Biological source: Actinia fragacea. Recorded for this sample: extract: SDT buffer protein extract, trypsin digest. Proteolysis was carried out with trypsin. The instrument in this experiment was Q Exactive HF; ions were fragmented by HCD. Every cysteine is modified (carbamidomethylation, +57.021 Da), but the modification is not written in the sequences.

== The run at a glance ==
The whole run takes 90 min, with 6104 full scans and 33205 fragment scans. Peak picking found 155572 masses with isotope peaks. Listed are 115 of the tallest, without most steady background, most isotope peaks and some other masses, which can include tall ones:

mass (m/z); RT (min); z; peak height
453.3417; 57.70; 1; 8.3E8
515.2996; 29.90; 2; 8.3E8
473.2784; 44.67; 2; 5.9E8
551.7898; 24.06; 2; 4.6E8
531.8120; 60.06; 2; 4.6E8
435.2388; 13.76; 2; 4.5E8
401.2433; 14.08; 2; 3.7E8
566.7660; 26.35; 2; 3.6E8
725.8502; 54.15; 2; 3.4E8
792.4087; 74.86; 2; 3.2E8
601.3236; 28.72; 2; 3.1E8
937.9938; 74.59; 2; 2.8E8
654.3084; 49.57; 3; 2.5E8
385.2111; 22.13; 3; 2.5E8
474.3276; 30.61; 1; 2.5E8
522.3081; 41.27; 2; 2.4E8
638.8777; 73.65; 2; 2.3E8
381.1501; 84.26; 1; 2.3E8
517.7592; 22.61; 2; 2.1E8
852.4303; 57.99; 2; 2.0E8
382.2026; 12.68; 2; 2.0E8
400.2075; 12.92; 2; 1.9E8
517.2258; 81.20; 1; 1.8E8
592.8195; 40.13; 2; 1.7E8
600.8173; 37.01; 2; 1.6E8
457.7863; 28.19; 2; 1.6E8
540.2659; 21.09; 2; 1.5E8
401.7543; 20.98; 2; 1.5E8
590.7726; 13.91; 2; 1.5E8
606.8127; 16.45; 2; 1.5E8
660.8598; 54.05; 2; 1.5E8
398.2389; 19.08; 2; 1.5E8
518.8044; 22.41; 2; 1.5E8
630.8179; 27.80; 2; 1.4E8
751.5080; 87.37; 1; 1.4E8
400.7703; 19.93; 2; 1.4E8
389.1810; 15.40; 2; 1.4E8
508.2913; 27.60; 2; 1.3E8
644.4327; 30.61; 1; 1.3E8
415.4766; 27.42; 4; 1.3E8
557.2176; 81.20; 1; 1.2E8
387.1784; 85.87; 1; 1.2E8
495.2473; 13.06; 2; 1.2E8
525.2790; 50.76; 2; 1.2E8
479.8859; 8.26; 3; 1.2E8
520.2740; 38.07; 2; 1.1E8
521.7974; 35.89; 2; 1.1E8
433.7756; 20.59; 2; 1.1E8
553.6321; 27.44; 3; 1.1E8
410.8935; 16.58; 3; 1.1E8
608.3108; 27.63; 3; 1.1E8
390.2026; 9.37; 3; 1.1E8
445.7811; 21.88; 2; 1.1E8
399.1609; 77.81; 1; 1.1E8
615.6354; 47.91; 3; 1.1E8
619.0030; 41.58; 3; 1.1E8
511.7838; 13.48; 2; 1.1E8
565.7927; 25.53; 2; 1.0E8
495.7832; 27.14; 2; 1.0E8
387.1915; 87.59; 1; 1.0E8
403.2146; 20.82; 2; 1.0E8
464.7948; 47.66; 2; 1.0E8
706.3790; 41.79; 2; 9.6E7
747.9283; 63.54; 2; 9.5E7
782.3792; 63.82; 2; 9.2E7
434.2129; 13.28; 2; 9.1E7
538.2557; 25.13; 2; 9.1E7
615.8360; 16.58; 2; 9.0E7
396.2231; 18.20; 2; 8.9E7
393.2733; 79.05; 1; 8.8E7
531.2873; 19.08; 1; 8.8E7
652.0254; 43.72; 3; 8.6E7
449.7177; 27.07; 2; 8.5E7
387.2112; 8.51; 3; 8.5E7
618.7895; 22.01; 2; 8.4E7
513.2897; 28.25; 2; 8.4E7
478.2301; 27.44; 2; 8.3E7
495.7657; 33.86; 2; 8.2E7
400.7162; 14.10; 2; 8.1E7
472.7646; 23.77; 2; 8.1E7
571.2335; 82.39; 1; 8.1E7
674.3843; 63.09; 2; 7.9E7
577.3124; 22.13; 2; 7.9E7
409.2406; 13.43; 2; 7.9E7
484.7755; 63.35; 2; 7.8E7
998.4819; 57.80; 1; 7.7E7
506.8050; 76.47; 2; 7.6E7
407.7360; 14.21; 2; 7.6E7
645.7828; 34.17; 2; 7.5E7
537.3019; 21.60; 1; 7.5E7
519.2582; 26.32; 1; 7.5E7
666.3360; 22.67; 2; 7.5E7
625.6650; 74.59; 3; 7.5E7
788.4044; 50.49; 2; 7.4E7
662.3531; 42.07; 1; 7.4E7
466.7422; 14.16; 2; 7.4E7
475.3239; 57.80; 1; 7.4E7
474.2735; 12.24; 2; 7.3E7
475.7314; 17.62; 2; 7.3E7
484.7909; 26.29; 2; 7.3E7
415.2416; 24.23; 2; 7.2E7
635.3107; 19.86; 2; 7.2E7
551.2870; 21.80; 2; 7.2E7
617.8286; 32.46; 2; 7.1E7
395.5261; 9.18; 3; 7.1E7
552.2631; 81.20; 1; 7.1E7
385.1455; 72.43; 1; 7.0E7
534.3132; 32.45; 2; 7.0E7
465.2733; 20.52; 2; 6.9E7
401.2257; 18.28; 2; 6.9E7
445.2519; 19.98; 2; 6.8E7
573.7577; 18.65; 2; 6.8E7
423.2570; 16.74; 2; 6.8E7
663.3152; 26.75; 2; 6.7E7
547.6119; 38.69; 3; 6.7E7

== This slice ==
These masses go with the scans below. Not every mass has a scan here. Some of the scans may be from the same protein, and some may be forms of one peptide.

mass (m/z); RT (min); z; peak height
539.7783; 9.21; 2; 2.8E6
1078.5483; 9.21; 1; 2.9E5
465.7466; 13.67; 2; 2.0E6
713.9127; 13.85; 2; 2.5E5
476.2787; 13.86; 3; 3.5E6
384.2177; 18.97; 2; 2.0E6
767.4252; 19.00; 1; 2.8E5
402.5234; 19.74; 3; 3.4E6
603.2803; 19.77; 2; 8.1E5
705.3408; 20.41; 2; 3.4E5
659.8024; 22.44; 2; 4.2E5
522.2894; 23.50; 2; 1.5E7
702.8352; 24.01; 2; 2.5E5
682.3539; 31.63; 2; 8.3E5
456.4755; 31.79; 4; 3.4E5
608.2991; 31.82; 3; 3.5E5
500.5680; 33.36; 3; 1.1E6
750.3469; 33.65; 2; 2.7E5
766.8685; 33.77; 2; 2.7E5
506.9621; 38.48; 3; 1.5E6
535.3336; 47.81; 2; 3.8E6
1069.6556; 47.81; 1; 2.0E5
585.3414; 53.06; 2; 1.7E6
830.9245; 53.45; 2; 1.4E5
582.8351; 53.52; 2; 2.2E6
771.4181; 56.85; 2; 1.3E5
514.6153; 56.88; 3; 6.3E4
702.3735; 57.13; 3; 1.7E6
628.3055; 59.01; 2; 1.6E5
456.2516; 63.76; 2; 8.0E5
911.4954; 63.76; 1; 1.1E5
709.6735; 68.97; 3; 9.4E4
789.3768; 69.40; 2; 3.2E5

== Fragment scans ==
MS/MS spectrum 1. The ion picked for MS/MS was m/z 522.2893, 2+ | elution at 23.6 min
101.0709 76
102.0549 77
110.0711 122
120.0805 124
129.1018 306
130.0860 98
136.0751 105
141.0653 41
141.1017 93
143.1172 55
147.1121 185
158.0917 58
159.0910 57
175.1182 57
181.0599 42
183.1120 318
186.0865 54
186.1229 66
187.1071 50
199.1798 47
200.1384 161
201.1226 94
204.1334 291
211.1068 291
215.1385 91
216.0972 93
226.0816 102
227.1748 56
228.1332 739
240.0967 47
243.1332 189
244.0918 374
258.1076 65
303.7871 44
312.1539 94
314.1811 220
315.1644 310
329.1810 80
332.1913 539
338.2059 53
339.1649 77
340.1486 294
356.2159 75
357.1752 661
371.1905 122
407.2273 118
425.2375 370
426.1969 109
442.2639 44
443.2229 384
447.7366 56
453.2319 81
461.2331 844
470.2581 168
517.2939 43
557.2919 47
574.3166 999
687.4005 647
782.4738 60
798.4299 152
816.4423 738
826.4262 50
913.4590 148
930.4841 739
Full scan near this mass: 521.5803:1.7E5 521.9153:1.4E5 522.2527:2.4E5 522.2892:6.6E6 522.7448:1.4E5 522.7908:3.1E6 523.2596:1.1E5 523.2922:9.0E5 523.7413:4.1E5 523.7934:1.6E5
Call: LNEIAVEGAK, 0.55; or LNEAIVEGAK, 0.20; or something else, 0.25
Two adjacent residues could be the other way round.
Explained peaks (best match): 574.3166 y6, 930.4841 y9, 228.1332 b2, 816.4423 y8, 357.1752 b3, 687.4005 y7, 244.0918 internal NE, 129.1018 y1-H2O, 340.1486 b3-NH3, 211.1068 b2-NH3, 243.1332 internal EI, 147.1121 y1, 470.2581 b4, 200.1384 a2, 798.4299 y8-H2O, 913.4590 y9-NH3, 226.0816 internal NE-H2O, 130.0860 y1-NH3, 201.1226 y2-NH3, 216.0972 internal NE-CO, 215.1385 internal EI-CO, 453.2319 b4-NH3, 329.1810 a3, 339.1649 b3-H2O, 102.0549 E immonium, 258.1076 internal EGA, 826.4262 b8, 557.2919 y6-NH3, 240.0967 internal EGA-H2O, 442.2639 a4

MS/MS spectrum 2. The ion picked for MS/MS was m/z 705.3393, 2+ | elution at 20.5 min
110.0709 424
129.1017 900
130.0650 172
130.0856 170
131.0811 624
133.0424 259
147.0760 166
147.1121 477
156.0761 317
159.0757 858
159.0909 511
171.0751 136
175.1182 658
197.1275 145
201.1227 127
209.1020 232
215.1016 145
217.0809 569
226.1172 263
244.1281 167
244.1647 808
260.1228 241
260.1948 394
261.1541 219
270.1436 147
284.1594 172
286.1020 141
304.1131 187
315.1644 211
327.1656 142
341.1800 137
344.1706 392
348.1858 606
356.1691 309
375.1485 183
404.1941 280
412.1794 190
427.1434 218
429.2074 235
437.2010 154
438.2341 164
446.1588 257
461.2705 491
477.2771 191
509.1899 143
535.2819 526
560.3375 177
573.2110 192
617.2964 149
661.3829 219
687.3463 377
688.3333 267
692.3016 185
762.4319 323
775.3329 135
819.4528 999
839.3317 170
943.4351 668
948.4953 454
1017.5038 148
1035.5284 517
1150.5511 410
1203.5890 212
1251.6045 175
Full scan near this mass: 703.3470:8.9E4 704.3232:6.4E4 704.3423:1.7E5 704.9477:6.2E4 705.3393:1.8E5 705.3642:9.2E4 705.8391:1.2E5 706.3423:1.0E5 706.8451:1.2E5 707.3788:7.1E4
Call: SATDSEGTTVLSNK, 0.99
Explained peaks: 819.4528 y8, 129.1017 y1-H2O, 159.0757 b2, 131.0811 a2, 348.1858 y3, 1035.5284 y10, 461.2705 y4, 147.1121 y1, 948.4953 y9, 1150.5511 y11, 762.4319 y7, 260.1228 b3, 661.3829 y6, 261.1541 y2, 315.1644 internal LSN, 573.2110 b6-H2O, 304.1131 internal TDS, 375.1485 b4, 560.3375 y5, 1251.6045 y12, 130.0856 y1-NH3, 244.1281 y2-NH3, 617.2964 y12-H2O++, 286.1020 internal TDS-H2O

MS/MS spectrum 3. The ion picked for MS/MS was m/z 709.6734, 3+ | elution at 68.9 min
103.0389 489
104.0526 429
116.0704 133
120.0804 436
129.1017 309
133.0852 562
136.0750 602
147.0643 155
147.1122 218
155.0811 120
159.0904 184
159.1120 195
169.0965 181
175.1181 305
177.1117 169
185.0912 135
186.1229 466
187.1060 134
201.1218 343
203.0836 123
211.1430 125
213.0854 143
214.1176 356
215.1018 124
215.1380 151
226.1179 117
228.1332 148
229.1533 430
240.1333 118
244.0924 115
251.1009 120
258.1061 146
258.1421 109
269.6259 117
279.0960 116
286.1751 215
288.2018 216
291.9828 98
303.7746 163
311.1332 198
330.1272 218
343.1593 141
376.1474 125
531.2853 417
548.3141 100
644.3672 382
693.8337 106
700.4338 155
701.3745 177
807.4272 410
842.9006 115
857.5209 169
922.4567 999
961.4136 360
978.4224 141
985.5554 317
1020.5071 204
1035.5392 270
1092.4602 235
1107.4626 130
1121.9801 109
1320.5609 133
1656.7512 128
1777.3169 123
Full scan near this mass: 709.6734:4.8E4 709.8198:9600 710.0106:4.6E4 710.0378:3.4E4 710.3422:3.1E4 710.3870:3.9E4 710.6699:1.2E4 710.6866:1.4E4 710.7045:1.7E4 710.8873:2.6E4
Call: NVEKPDYDMLDYINELR, 0.99
Explained peaks: 922.4567 y7, 136.0750 Y immonium, 186.1229 a2, 104.0526 M immonium, 531.2853 y4, 807.4272 y6, 644.3672 y5, 961.4136 b8, 214.1176 b2, 175.1181 y1, 1035.5392 y8, 1092.4602 b9, 288.2018 y2, 343.1593 b3, 1320.5609 b11, 1656.7512 y13, 376.1474 internal PDY

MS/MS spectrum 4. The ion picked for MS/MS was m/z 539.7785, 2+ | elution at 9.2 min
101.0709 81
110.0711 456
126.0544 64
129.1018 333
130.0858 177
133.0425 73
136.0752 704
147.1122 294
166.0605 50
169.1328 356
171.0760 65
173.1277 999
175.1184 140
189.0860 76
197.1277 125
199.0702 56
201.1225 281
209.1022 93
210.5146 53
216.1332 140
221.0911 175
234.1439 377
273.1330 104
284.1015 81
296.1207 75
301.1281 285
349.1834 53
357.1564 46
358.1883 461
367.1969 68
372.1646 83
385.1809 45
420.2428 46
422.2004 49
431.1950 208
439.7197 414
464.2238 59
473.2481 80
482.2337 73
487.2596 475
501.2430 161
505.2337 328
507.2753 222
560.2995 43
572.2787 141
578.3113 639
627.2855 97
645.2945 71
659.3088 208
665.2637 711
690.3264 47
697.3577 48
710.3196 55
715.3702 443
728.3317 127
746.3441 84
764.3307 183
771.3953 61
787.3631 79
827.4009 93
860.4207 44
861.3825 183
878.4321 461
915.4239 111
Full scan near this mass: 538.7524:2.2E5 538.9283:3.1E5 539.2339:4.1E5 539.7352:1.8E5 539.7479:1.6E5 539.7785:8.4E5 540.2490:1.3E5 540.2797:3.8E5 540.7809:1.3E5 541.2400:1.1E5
Call: SIYHASSVSK, 0.99
Explained peaks: 173.1277 a2, 136.0752 Y immonium, 578.3113 y6, 487.2596 y9-H2O++, 358.1883 y7++, 878.4321 y8, 110.0711 H immonium, 715.3702 y7, 439.7197 y8++, 234.1439 y2, 129.1018 y1-H2O, 147.1122 y1, 301.1281 internal YH, 201.1225 b2, 507.2753 y5, 659.3088 b6, 130.0858 y1-NH3, 501.2430 b4, 572.2787 b5, 216.1332 y2-H2O, 728.3317 b7-H2O, 273.1330 internal YH-CO, 827.4009 b8-H2O, 209.1022 internal HA, 746.3441 b7, 372.1646 internal YHA, 473.2481 a4, 349.1834 y7-H2O++, 697.3577 y7-H2O, 420.2428 y4, 860.4207 y8-H2O, 560.2995 y6-H2O

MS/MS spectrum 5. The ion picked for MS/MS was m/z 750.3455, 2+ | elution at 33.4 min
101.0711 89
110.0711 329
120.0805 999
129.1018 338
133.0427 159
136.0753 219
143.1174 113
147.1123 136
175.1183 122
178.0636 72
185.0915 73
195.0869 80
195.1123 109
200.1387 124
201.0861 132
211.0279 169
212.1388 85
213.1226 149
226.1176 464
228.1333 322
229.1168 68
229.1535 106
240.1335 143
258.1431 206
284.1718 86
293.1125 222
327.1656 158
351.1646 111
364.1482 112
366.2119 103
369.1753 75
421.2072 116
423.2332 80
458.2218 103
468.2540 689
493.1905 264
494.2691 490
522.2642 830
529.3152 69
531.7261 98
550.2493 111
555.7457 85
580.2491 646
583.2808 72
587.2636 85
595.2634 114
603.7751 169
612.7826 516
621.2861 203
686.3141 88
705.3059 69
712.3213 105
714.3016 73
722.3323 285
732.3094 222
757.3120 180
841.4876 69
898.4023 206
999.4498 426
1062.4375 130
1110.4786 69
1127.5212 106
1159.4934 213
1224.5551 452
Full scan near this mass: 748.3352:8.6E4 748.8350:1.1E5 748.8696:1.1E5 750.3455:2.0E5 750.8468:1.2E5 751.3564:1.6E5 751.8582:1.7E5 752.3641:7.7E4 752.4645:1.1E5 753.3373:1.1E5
Call: GAFPQTWEDPSHK, 0.99
Explained peaks: 120.0805 F immonium, 468.2540 y4, 612.7826 y10++, 1224.5551 y10, 999.4498 y8, 129.1018 y1-H2O, 110.0711 H immonium, 898.4023 y7, 757.3120 internal PQTWED, 603.7751 y10-H2O++, 327.1656 internal PQT, 147.1123 y1, 712.3213 y6, 101.0711 a2, 686.3141 y11++, 284.1718 y2, 555.7457 y9-NH3++, 583.2808 y5, 1110.4786 y9-NH3

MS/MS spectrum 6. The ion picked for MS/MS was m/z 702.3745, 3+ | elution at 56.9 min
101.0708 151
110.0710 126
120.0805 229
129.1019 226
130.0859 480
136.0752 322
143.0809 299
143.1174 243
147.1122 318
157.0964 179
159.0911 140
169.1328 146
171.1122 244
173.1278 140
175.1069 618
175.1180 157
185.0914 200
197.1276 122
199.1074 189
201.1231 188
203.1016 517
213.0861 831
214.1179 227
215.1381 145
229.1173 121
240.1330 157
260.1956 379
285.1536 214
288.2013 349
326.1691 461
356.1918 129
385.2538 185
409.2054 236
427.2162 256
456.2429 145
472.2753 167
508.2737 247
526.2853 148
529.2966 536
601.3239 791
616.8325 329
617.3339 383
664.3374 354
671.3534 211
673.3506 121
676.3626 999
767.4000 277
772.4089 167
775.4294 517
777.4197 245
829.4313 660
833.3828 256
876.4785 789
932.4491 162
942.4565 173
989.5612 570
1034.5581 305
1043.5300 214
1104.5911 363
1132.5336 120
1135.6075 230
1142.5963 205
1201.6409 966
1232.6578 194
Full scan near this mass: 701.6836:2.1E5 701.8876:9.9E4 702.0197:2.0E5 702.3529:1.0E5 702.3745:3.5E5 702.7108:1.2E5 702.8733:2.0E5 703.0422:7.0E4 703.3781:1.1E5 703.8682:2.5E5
Call: ISPVQQNPVVDVGAGMQPLR, 0.90
Explained peaks: 829.4313 y8, 288.2013 y2, 767.4000 b7, 508.2737 b5-NH3, 1043.5300 y10, 1142.5963 y11, 201.1231 b2, 385.2538 y3, 772.4089 y7, 175.1180 y1, 101.0708 Q immonium, 456.2429 y9-NH3++, 173.1278 a2

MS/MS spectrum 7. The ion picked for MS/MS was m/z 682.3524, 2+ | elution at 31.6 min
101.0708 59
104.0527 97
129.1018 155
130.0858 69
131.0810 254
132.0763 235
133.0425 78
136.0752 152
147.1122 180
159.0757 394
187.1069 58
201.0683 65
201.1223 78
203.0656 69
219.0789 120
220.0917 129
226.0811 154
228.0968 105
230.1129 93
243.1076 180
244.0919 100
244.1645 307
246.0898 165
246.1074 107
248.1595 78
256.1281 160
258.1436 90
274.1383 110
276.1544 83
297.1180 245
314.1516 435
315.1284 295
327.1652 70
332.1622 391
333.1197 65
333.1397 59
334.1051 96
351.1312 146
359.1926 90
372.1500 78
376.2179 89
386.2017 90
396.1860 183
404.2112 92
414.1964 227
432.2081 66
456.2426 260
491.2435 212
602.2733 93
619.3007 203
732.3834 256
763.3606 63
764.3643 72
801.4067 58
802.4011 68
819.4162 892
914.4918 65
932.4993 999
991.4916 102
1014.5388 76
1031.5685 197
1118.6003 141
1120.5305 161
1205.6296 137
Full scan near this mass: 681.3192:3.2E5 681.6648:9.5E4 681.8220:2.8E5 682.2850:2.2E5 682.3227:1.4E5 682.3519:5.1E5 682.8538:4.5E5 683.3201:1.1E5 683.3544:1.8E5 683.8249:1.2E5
Call: SASSVLSLQDQTK, 0.99
Explained peaks: 932.4993 y8, 819.4162 y7, 159.0757 b2, 315.1284 b4-H2O, 732.3834 y6, 131.0810 a2, 414.1964 b5-H2O, 491.2435 y4, 619.3007 y5, 1031.5685 y9, 147.1122 y1, 256.1281 internal SSV-H2O, 129.1018 y1-H2O, 1118.6003 y10, 1205.6296 y11, 274.1383 internal SSV, 246.1074 b3, 228.0968 b3-H2O, 244.0919 internal QD, 230.1129 internal QT, 602.2733 y5-NH3, 404.2112 a5, 359.1926 y3-NH3, 376.2179 y3, 201.1223 internal LS, 248.1595 y2, 372.1500 internal QDQ, 1014.5388 y9-NH3, 130.0858 y1-NH3, 432.2081 b5, 914.4918 y8-H2O, 333.1397 b4, 101.0708 Q immonium, 187.1069 internal SV, 801.4067 y7-H2O

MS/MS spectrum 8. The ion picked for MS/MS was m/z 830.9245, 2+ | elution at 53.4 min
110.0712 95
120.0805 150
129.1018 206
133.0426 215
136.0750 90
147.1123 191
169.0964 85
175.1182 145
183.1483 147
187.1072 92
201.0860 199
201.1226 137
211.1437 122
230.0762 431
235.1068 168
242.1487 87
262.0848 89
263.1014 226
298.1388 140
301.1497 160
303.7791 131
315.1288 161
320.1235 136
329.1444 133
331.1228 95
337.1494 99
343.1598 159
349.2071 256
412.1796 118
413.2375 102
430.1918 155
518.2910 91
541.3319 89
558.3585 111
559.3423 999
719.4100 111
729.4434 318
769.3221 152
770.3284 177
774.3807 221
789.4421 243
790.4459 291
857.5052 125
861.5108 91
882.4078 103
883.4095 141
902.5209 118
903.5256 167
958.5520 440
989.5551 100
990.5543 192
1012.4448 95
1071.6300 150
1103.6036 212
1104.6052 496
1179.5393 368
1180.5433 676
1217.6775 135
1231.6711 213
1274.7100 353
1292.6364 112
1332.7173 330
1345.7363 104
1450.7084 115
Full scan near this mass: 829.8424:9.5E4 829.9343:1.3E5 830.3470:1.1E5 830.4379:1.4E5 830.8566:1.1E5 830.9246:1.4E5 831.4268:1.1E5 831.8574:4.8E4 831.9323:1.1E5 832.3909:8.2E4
Call: LPSASNDDGFVGIQIK, 0.90
Explained peaks: 774.3807 y15++, 129.1018 y1-H2O, 147.1123 y1, 120.0805 F immonium, 183.1483 a2, 211.1437 b2, 1450.7084 y14, 1292.6364 y12, 558.3585 y5, 861.5108 y8, 541.3319 y5-NH3

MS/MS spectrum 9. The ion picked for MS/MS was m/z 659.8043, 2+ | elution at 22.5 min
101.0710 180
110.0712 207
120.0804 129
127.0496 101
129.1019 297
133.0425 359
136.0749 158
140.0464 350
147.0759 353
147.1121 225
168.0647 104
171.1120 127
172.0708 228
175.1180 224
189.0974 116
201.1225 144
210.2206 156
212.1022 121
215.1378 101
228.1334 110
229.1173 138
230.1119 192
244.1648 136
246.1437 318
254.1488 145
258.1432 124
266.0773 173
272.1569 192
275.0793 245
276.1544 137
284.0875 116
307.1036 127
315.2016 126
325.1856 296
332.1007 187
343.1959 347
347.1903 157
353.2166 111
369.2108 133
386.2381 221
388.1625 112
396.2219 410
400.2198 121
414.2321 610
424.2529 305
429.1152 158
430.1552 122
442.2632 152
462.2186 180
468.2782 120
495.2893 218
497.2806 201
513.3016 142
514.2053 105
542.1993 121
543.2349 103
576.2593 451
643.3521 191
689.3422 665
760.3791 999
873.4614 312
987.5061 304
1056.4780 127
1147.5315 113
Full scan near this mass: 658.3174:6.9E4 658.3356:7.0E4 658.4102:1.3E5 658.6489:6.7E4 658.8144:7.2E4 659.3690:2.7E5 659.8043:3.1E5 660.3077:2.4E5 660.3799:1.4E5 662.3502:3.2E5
Call: GNCNLALNDAEK, 0.99
Explained peaks: 760.3791 y7, 689.3422 y6, 576.2593 y5, 133.0425 C(cam) immonium, 873.4614 y8, 987.5061 y9, 129.1019 y1-H2O, 172.0708 b2, 147.1121 y1, 332.1007 b3, 462.2186 y4, 429.1152 b4-NH3, 347.1903 y3, 276.1544 y2, 258.1432 y2-H2O, 430.1552 internal NDAE, 542.1993 b5-NH3, 1147.5315 y10, 388.1625 internal CNL

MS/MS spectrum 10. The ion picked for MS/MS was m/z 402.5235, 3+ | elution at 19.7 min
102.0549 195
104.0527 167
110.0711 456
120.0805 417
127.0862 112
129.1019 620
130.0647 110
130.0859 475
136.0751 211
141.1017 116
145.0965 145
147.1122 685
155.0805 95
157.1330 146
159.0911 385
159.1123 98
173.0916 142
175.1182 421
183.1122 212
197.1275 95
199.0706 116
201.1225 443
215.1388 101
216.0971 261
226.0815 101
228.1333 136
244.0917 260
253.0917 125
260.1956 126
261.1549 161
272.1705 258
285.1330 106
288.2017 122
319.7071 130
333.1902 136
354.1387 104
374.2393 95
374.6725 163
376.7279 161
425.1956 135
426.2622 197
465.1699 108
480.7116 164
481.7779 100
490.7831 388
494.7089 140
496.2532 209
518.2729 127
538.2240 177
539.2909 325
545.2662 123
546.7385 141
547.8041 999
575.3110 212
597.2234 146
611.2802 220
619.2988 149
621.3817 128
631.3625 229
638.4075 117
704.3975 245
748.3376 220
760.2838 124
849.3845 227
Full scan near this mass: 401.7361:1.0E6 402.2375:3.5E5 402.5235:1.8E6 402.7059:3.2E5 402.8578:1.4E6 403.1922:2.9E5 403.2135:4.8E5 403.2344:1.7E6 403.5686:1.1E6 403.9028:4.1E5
Call: INETHDYWK, 0.99
Explained peaks: 147.1122 y1, 129.1019 y1-H2O, 130.0859 y1-NH3, 110.0711 H immonium, 159.0911 W immonium, 849.3845 y6, 611.2802 y4, 748.3376 y5, 136.0751 Y immonium, 496.2532 y3, 102.0549 E immonium, 538.2240 y8-NH3++, 480.7116 y7-H2O++, 374.6725 y5++, 546.7385 y8++, 333.1902 y2, 228.1333 b2, 425.1956 y6++, 354.1387 internal THD

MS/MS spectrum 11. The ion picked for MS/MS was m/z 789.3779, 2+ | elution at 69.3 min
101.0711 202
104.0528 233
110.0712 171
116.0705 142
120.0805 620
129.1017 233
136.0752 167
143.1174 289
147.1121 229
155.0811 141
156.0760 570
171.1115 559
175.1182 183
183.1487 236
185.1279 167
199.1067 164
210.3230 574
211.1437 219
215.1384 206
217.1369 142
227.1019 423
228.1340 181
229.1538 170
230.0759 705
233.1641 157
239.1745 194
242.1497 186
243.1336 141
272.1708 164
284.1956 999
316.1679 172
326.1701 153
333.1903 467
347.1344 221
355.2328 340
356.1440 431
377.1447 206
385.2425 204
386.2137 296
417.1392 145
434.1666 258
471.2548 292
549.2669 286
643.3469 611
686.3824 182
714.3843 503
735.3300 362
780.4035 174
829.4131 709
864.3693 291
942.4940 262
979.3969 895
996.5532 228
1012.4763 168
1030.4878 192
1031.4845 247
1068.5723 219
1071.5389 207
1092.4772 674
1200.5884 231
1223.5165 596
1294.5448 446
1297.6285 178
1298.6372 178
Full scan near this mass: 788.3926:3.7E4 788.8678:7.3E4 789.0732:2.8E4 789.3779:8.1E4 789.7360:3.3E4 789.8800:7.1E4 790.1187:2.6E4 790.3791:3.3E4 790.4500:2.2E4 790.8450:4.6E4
Call: GILAMIDEGETDWK, 0.99
Explained peaks: 284.1956 b3, 979.3969 y8, 1092.4772 y9, 1223.5165 y10, 171.1115 b2, 714.3843 b7, 333.1903 y2, 1294.5448 y11, 735.3300 y6, 355.2328 b4, 864.3693 y7, 143.1174 a2, 549.2669 y4, 104.0528 M immonium, 129.1017 y1-H2O, 147.1121 y1, 686.3824 a7, 316.1679 y2-NH3

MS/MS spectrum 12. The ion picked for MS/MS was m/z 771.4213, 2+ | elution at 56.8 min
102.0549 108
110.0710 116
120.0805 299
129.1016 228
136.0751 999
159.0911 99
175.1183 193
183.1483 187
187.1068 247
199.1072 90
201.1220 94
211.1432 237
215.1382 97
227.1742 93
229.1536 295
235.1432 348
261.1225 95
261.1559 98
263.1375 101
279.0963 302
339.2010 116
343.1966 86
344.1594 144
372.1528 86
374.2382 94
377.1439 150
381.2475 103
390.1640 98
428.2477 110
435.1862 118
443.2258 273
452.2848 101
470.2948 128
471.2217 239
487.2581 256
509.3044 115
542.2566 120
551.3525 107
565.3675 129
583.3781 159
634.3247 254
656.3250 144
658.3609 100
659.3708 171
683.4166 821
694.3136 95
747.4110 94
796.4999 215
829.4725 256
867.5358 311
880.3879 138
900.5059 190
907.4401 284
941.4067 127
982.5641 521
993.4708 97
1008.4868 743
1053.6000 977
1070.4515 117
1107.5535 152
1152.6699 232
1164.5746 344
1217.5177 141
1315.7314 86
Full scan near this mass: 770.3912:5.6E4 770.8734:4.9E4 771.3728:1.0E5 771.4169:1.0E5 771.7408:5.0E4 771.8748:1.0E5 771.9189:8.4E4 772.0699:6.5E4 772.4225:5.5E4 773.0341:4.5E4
Call: EPYVADALPVIAQR, 0.99
Explained peaks: 136.0751 Y immonium, 1053.6000 y10, 683.4166 y6, 982.5641 y9, 867.5358 y8, 471.2217 b4-H2O, 1152.6699 y11, 796.4999 y7, 175.1183 y1, 542.2566 b5-H2O, 509.3044 internal PVIAQ, 102.0549 a1, 381.2475 internal ALPV, 390.1640 b3, 199.1072 a2, 372.1528 b3-H2O, 1315.7314 y12

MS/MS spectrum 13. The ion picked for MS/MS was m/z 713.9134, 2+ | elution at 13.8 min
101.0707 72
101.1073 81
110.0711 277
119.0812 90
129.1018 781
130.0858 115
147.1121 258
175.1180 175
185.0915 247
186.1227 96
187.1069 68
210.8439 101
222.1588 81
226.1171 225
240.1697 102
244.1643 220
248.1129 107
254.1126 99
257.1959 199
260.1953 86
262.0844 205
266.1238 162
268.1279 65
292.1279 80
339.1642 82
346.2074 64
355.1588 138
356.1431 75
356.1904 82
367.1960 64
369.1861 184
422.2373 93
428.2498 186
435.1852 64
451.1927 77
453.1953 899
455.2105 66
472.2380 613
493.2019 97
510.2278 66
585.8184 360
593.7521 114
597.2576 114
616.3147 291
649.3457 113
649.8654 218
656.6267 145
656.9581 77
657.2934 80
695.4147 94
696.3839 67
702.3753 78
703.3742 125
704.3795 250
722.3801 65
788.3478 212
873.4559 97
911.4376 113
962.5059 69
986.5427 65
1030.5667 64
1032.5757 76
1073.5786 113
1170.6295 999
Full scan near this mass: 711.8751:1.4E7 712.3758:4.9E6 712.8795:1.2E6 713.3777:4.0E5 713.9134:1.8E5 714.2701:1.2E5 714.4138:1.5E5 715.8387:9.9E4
Call: KKPSIQEEQVIK, 0.99
Explained peaks: 1170.6295 y10, 129.1018 y1-H2O, 585.8184 y10++, 147.1121 y1, 649.8654 y11++, 257.1959 b2, 130.0858 y1-NH3, 1073.5786 y9, 240.1697 b2-NH3, 873.4559 y7, 260.1953 y2, 101.1073 a1, 101.0707 Q immonium, 986.5427 y8

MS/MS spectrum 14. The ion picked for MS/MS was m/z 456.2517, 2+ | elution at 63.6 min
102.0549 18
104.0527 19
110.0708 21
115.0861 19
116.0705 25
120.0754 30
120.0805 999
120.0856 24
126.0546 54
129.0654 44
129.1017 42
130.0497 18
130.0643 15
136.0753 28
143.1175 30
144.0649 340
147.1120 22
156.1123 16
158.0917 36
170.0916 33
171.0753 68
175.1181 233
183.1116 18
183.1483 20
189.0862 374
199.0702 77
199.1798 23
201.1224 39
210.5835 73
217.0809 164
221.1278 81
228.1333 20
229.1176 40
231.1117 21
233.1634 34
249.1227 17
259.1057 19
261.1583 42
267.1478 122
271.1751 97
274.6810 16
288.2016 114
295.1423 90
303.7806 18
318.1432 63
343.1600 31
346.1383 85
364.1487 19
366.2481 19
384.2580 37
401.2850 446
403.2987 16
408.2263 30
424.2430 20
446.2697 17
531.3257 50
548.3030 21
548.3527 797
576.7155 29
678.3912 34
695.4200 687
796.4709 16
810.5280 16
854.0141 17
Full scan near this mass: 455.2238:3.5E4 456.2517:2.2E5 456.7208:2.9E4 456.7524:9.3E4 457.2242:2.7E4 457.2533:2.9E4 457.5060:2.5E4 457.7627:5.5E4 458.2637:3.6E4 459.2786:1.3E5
Call: DTFFLLR, 0.99
Explained peaks: 120.0805 F immonium, 548.3527 y4, 695.4200 y5, 401.2850 y3, 189.0862 a2, 175.1181 y1, 217.0809 b2, 267.1478 internal FF-CO, 288.2016 y2, 271.1751 y2-NH3, 295.1423 internal FF, 346.1383 b3-H2O, 221.1278 internal TF-CO, 199.0702 b2-H2O, 531.3257 y4-NH3, 261.1583 internal FL, 384.2580 y3-NH3, 158.0917 y1-NH3, 233.1634 internal FL-CO, 678.3912 y5-NH3, 408.2263 internal FFL, 231.1117 internal TF-H2O, 364.1487 b3, 249.1227 internal TF, 274.6810 y4++, 796.4709 y6

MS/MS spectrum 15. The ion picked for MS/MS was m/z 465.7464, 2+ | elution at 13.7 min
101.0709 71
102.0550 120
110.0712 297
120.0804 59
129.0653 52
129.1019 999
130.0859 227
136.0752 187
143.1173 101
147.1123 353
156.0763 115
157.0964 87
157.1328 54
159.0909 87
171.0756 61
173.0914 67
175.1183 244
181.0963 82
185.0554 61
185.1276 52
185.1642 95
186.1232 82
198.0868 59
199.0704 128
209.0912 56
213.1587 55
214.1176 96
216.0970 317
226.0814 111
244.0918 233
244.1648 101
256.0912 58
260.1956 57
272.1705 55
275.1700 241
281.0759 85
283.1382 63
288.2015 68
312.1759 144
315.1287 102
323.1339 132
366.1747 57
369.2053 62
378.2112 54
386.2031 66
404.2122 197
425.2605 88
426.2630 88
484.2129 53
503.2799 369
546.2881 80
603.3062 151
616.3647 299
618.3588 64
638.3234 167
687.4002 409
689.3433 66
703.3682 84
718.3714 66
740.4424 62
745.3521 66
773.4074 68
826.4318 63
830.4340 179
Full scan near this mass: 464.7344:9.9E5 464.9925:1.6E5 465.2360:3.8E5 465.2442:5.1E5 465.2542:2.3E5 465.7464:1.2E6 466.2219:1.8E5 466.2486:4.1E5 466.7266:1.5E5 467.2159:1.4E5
Call: NEAIVEGAK, 0.99
Explained peaks: 129.1019 y1-H2O, 687.4002 y7, 503.2799 y5, 147.1123 y1, 216.0970 a2, 616.3647 y6, 275.1700 y3, 244.0918 b2, 130.0859 y1-NH3, 404.2122 y4, 102.0550 E immonium, 226.0814 b2-H2O, 315.1287 b3, 386.2031 y4-H2O

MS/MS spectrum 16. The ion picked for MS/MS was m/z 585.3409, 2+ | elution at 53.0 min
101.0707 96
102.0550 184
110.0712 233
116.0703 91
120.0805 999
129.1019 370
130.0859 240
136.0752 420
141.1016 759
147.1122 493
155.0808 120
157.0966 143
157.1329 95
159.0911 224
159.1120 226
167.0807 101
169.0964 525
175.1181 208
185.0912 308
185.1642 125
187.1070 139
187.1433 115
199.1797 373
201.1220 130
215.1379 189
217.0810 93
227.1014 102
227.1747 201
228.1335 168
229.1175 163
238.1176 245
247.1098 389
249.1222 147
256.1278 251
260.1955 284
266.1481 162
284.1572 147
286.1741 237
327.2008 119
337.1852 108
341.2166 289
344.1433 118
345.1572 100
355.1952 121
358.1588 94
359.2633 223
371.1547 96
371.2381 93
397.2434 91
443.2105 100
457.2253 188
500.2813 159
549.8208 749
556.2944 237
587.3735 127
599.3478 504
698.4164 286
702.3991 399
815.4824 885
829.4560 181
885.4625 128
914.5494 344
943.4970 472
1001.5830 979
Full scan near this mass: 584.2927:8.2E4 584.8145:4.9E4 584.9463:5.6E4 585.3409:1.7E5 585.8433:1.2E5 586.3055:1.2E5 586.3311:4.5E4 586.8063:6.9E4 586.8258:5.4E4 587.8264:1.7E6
Call: LLNMVVEVPR, 0.99
Explained peaks: 599.3478 y5, 943.4970 y8, 199.1797 a2, 341.2166 b3, 698.4164 y6, 175.1181 y1, 227.1747 b2, 102.0550 E immonium, 829.4560 y7, 500.2813 y4, 371.2381 y3

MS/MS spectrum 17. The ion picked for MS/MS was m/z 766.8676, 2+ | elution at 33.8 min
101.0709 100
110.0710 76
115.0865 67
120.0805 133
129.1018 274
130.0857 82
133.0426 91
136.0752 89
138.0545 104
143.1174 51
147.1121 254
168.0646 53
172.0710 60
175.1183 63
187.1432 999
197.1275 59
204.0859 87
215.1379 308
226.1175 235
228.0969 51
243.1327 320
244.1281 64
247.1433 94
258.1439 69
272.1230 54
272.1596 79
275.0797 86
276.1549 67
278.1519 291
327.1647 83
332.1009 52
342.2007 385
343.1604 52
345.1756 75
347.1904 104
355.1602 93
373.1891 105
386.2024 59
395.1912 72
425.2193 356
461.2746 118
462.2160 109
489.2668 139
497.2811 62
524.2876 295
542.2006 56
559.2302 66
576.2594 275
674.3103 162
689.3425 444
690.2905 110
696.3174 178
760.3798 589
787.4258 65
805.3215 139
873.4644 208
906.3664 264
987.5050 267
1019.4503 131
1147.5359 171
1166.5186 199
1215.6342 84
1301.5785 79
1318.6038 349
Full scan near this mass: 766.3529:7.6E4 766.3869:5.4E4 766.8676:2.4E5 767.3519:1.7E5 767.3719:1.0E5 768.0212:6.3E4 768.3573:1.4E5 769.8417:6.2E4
Against scan 9, this peptide measures about 214.13 Da heavier. Shared peaks include scan 9's y3, y4, y5, y6, y7, y8, y9 and y10. Shifted by that mass: scan 9's b2 to 386.2024 (b4 here).
Call: TLGNCNLALNDAEK, 0.99
Explained peaks: 187.1432 a2, 760.3798 y7, 689.3425 y6, 1318.6038 y12, 215.1379 b2, 576.2594 y5, 129.1018 y1-H2O, 987.5050 y9, 147.1121 y1, 873.4644 y8, 1147.5359 y10, 462.2160 y4, 347.1904 y3, 133.0426 C(cam) immonium, 275.0797 internal NC, 130.0857 y1-NH3, 272.1596 b3, 1301.5785 y12-NH3, 258.1439 y2-H2O, 276.1549 y2, 559.2302 y5-NH3, 172.0710 internal GN, 386.2024 b4, 197.1275 b2-H2O, 343.1604 internal LND, 332.1009 internal GNC

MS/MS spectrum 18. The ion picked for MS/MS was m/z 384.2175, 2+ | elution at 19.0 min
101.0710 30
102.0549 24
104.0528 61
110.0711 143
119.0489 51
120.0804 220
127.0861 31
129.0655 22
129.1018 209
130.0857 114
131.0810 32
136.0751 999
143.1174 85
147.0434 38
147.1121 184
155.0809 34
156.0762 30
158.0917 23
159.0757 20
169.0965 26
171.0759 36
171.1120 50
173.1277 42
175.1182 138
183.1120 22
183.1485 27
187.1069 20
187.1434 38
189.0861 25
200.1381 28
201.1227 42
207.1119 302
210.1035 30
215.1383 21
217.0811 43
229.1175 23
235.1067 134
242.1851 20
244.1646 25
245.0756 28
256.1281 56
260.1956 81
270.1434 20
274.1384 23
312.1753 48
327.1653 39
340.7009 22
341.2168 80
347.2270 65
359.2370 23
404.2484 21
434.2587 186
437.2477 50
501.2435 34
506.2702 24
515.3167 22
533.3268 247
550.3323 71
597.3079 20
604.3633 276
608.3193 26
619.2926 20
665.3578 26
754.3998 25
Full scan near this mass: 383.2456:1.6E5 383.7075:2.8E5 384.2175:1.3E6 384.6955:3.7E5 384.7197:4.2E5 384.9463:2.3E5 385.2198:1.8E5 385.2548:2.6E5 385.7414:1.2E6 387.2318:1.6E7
Call: YAVSSLK, 0.99
Explained peaks: 136.0751 Y immonium, 207.1119 a2, 604.3633 y6, 533.3268 y5, 129.1018 y1-H2O, 434.2587 y4, 147.1121 y1, 235.1067 b2, 130.0857 y1-NH3, 143.1174 internal AV-CO, 260.1956 y2, 347.2270 y3, 256.1281 internal VSS-H2O, 171.1120 internal AV, 173.1277 internal SL-CO, 201.1227 internal SL, 169.0965 internal VS-H2O, 274.1384 internal VSS, 183.1120 internal SL-H2O, 515.3167 y5-H2O, 187.1069 internal VS, 242.1851 y2-H2O

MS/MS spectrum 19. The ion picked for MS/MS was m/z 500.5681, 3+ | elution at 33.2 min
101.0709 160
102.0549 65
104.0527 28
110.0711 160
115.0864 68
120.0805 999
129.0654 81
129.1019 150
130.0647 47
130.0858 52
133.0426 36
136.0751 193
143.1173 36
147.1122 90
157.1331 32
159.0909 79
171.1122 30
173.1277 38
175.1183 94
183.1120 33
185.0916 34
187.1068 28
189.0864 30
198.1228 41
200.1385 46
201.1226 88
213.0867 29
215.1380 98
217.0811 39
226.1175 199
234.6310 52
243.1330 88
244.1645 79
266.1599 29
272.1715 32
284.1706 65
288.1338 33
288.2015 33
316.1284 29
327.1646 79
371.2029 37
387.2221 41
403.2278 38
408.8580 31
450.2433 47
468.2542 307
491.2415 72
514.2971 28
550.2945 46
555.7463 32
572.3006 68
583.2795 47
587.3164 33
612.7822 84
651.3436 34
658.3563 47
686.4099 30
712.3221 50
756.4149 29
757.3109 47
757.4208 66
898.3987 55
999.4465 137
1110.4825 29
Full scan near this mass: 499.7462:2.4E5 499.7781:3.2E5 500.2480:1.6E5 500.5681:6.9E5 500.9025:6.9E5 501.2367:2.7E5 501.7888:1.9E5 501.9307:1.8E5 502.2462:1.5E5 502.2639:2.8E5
The same neutral mass as scan 5, at another charge and at about the same time. Shared peaks include that scan's y1, y2, y4, y5, y6, y7, y8 and y10++.
Call: GAFPQTWEDPSHK, 0.99
Explained peaks: 120.0805 F immonium, 468.2542 y4, 226.1175 y4-NH3++, 110.0711 H immonium, 101.0709 a2, 129.1019 y1-H2O, 999.4465 y8, 147.1122 y1, 612.7822 y10++, 129.0654 b2, 327.1646 internal PQT, 159.0909 W immonium, 284.1706 y2, 102.0549 E immonium, 898.3987 y7, 130.0858 y1-NH3, 234.6310 y4++, 712.3221 y6, 757.3109 internal PQTWED, 450.2433 y4-H2O, 583.2795 y5, 371.2029 y3, 185.0916 internal PS, 288.1338 internal TW, 555.7463 y9-NH3++, 408.8580 y10+++, 316.1284 internal WE, 213.0867 internal DP, 266.1599 y2-H2O, 1110.4825 y9-NH3

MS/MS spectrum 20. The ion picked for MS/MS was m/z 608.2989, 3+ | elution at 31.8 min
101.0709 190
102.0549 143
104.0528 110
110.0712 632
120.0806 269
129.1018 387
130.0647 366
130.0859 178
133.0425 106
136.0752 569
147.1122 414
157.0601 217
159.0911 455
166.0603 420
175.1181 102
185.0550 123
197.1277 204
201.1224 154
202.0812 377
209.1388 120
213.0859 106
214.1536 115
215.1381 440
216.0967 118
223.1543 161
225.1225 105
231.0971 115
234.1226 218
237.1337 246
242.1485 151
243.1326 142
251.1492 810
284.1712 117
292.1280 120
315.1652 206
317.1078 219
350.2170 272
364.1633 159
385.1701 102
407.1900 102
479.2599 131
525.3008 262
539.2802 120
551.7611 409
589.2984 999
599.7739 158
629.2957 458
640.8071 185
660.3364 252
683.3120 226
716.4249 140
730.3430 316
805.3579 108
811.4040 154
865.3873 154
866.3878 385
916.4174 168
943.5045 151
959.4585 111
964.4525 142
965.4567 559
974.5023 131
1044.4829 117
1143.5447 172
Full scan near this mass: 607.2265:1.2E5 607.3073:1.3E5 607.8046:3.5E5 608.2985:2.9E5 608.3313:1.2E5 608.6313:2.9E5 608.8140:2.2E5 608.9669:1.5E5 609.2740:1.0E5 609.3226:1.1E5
Call: SNDLLHVQWTGSNSHK, 0.99
Explained peaks: 110.0712 H immonium, 629.2957 y6, 159.0911 W immonium, 147.1122 y1, 129.1018 y1-H2O, 202.0812 b2, 730.3430 y7, 350.2170 internal LHV, 317.1078 b3, 234.1226 y4-H2O++, 101.0709 Q immonium, 640.8071 y11++, 130.0859 y1-NH3, 1143.5447 y10, 916.4174 y8, 811.4040 y14++, 479.2599 internal DLLH, 185.0550 b2-NH3, 1044.4829 y9, 284.1712 y2

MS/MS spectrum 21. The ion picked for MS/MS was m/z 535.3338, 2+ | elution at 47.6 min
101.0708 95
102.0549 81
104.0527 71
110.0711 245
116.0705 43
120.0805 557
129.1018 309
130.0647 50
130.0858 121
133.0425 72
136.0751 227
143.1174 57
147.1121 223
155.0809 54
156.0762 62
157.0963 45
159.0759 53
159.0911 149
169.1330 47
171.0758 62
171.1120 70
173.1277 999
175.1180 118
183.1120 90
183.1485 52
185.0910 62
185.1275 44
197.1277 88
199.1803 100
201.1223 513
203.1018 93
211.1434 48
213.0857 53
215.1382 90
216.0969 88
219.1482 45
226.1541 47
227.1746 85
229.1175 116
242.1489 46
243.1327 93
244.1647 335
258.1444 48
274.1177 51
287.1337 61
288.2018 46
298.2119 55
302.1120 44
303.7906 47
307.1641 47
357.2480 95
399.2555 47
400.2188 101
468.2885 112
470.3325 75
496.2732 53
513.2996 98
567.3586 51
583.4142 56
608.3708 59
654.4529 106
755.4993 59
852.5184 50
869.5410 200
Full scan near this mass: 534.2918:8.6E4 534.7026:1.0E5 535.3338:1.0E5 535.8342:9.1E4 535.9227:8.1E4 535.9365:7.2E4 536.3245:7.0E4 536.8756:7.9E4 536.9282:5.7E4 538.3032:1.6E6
Call: SLNTAILLPK, 0.99
Explained peaks: 173.1277 a2, 201.1223 b2, 244.1647 y2, 129.1018 y1-H2O, 147.1121 y1, 869.5410 y8, 130.0858 y1-NH3, 654.4529 y6, 400.2188 internal LNTA, 357.2480 y3, 183.1120 b2-H2O, 470.3325 y4, 287.1337 internal NTA, 755.4993 y7, 583.4142 y5, 298.2119 internal AIL, 852.5184 y8-NH3, 226.1541 y2-H2O, 399.2555 internal TAIL

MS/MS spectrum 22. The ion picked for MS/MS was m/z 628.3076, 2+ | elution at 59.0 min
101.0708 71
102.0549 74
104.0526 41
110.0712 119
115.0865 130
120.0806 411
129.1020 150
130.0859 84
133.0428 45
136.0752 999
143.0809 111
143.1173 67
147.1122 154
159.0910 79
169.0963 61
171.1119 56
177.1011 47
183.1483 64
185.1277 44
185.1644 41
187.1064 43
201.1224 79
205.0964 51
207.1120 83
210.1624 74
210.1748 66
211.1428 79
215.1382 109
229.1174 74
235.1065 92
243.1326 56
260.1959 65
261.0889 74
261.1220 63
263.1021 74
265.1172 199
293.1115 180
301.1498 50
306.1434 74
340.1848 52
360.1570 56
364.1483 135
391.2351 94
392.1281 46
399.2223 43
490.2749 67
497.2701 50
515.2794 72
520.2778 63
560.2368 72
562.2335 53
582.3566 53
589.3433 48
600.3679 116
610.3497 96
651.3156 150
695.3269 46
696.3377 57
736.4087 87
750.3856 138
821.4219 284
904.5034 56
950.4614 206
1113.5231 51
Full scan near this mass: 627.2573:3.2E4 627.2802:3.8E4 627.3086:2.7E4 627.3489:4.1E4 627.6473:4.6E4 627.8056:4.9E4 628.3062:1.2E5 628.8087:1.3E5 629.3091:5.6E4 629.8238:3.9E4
Call: AAYEAVMEMIK, 0.99
Explained peaks: 136.0752 Y immonium, 821.4219 y7, 950.4614 y8, 147.1122 y1, 129.1020 y1-H2O, 651.3156 y5, 750.3856 y6, 364.1483 internal AYE, 115.0865 a2, 143.0809 b2, 391.2351 y3, 130.0859 y1-NH3, 102.0549 E immonium, 306.1434 b3, 260.1959 y2, 520.2778 y4, 360.1570 internal VME, 1113.5231 y9, 392.1281 internal MEM, 104.0526 M immonium

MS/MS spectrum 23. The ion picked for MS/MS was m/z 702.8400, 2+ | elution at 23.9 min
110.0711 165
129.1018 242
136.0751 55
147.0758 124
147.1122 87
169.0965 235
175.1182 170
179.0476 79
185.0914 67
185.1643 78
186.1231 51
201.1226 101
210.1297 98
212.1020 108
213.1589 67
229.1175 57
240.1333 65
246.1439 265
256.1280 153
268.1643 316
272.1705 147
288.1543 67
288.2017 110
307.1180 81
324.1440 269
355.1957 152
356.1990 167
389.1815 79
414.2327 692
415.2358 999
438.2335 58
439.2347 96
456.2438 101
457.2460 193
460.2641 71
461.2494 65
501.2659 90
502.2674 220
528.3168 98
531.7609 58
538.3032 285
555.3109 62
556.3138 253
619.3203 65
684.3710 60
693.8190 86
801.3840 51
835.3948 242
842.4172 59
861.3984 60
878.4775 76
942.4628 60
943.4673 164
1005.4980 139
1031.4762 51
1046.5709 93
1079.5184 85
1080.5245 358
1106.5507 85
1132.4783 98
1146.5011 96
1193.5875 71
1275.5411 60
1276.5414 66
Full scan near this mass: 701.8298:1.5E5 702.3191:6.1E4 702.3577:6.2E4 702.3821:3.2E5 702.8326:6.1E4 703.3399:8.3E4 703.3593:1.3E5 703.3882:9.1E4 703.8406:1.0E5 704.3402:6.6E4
Call: NPSTGISEGCGVVK, 0.90
Explained peaks: 835.3948 y8, 129.1018 y1-H2O, 1005.4980 y10, 212.1020 b2, 147.1122 y1, 1106.5507 y11, 1193.5875 y12, 619.3203 y6

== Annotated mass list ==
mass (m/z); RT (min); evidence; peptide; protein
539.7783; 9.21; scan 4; SIYHASSVSK; Dolichyl-diphosphooligosaccharide--protein glycosyltransferase subunit 2 (A0A6P8HJS3)
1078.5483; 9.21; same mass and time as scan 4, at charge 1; SIYHASSVSK; Dolichyl-diphosphooligosaccharide--protein glycosyltransferase subunit 2 (A0A6P8HJS3)
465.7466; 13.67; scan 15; NEAIVEGAK; Dolichyl-diphosphooligosaccharide--protein glycosyltransferase subunit 2 (A0A6P8HJS3)
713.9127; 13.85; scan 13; KKPSIQEEQVIK; Dolichyl-diphosphooligosaccharide--protein glycosyltransferase subunit 2 (A0A6P8HJS3)
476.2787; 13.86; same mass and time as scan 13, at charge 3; KKPSIQEEQVIK; Dolichyl-diphosphooligosaccharide--protein glycosyltransferase subunit 2 (A0A6P8HJS3)
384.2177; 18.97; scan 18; YAVSSLK; Dolichyl-diphosphooligosaccharide--protein glycosyltransferase subunit 2 (A0A6P8HJS3)
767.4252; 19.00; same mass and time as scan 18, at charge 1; YAVSSLK; Dolichyl-diphosphooligosaccharide--protein glycosyltransferase subunit 2 (A0A6P8HJS3)
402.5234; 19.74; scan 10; INETHDYWK; Inorganic pyrophosphatase (A0A6P8HE66)
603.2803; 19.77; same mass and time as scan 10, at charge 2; INETHDYWK; Inorganic pyrophosphatase (A0A6P8HE66)
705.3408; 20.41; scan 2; SATDSEGTTVLSNK; Dolichyl-diphosphooligosaccharide--protein glycosyltransferase subunit 2 (A0A6P8HJS3)
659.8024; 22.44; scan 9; GNCNLALNDAEK; Dolichyl-diphosphooligosaccharide--protein glycosyltransferase subunit 2 (A0A6P8HJS3)
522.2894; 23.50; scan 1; LNEIAVEGAK (uncertain); -
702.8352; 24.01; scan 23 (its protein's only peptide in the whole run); NPSTGISEGCGVVK; Polyadenylate-binding protein 1-like (A0A6P8HRV0) (rests on one peptide)
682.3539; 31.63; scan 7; SASSVLSLQDQTK; Dolichyl-diphosphooligosaccharide--protein glycosyltransferase subunit 2 (A0A6P8HJS3)
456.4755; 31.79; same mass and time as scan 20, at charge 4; SNDLLHVQWTGSNSHK; Protein DD3-3-like (A0A6P8HH88)
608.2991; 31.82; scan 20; SNDLLHVQWTGSNSHK; Protein DD3-3-like (A0A6P8HH88)
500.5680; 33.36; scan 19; GAFPQTWEDPSHK; Inorganic pyrophosphatase (A0A6P8HE66)
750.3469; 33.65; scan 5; GAFPQTWEDPSHK; Inorganic pyrophosphatase (A0A6P8HE66)
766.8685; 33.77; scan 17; TLGNCNLALNDAEK; Dolichyl-diphosphooligosaccharide--protein glycosyltransferase subunit 2 (A0A6P8HJS3)
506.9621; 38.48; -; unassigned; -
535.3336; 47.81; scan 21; SLNTAILLPK; Dolichyl-diphosphooligosaccharide--protein glycosyltransferase subunit 2 (A0A6P8HJS3)
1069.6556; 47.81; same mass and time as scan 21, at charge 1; SLNTAILLPK; Dolichyl-diphosphooligosaccharide--protein glycosyltransferase subunit 2 (A0A6P8HJS3)
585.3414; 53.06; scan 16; LLNMVVEVPR; Inorganic pyrophosphatase (A0A6P8HE66)
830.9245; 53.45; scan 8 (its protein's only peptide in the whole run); LPSASNDDGFVGIQIK; 54 kDa nucleoporin (A0A6P8IUE5) (rests on one peptide)
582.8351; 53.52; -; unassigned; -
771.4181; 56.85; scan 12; EPYVADALPVIAQR; Importin subunit beta-1-like (A0A6P8HVS4)
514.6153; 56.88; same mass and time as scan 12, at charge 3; EPYVADALPVIAQR; Importin subunit beta-1-like (A0A6P8HVS4)
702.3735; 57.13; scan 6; ISPVQQNPVVDVGAGMQPLR; Protein DD3-3-like (A0A6P8HH88)
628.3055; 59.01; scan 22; AAYEAVMEMIK; Importin subunit beta-1-like (A0A6P8HVS4)
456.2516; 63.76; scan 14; DTFFLLR; Dolichyl-diphosphooligosaccharide--protein glycosyltransferase subunit 2 (A0A6P8HJS3)
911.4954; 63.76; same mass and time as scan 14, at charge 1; DTFFLLR; Dolichyl-diphosphooligosaccharide--protein glycosyltransferase subunit 2 (A0A6P8HJS3)
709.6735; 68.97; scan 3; NVEKPDYDMLDYINELR; Importin subunit beta-1-like (A0A6P8HVS4)
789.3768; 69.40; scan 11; GILAMIDEGETDWK; Inorganic pyrophosphatase (A0A6P8HE66)

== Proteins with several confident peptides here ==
- Scans 2, 4, 7, 9, 13, 14, 15, 17, 18 and 21: 10 peptides of Dolichyl-diphosphooligosaccharide--protein glycosyltransferase subunit 2 (LOC116290094, A0A6P8HJS3, Actinia tenebrosa). These scans cover residues 22-34, 86-109, 112-120, 126-132, 164-173, 224-235, 251-257 and 309-322 of its 652 residues.
- Scans 3, 12 and 22: 3 peptides of Importin subunit beta-1-like (LOC116293409, A0A6P8HVS4, Actinia tenebrosa). These scans cover residues 404-417, 528-538 and 748-764 of its 877 residues.
- Scans 5, 10, 11, 16 and 19: 4 peptides of Inorganic pyrophosphatase (LOC116288228, A0A6P8HE66, Actinia tenebrosa). These scans cover residues 81-90, 133-145, 180-193 and 258-266 of its 327 residues.
- Scans 6 and 20: 2 peptides of Protein DD3-3-like (LOC116291290, A0A6P8HH88, Actinia tenebrosa). These scans cover residues 406-425 and 492-507 of its 649 residues.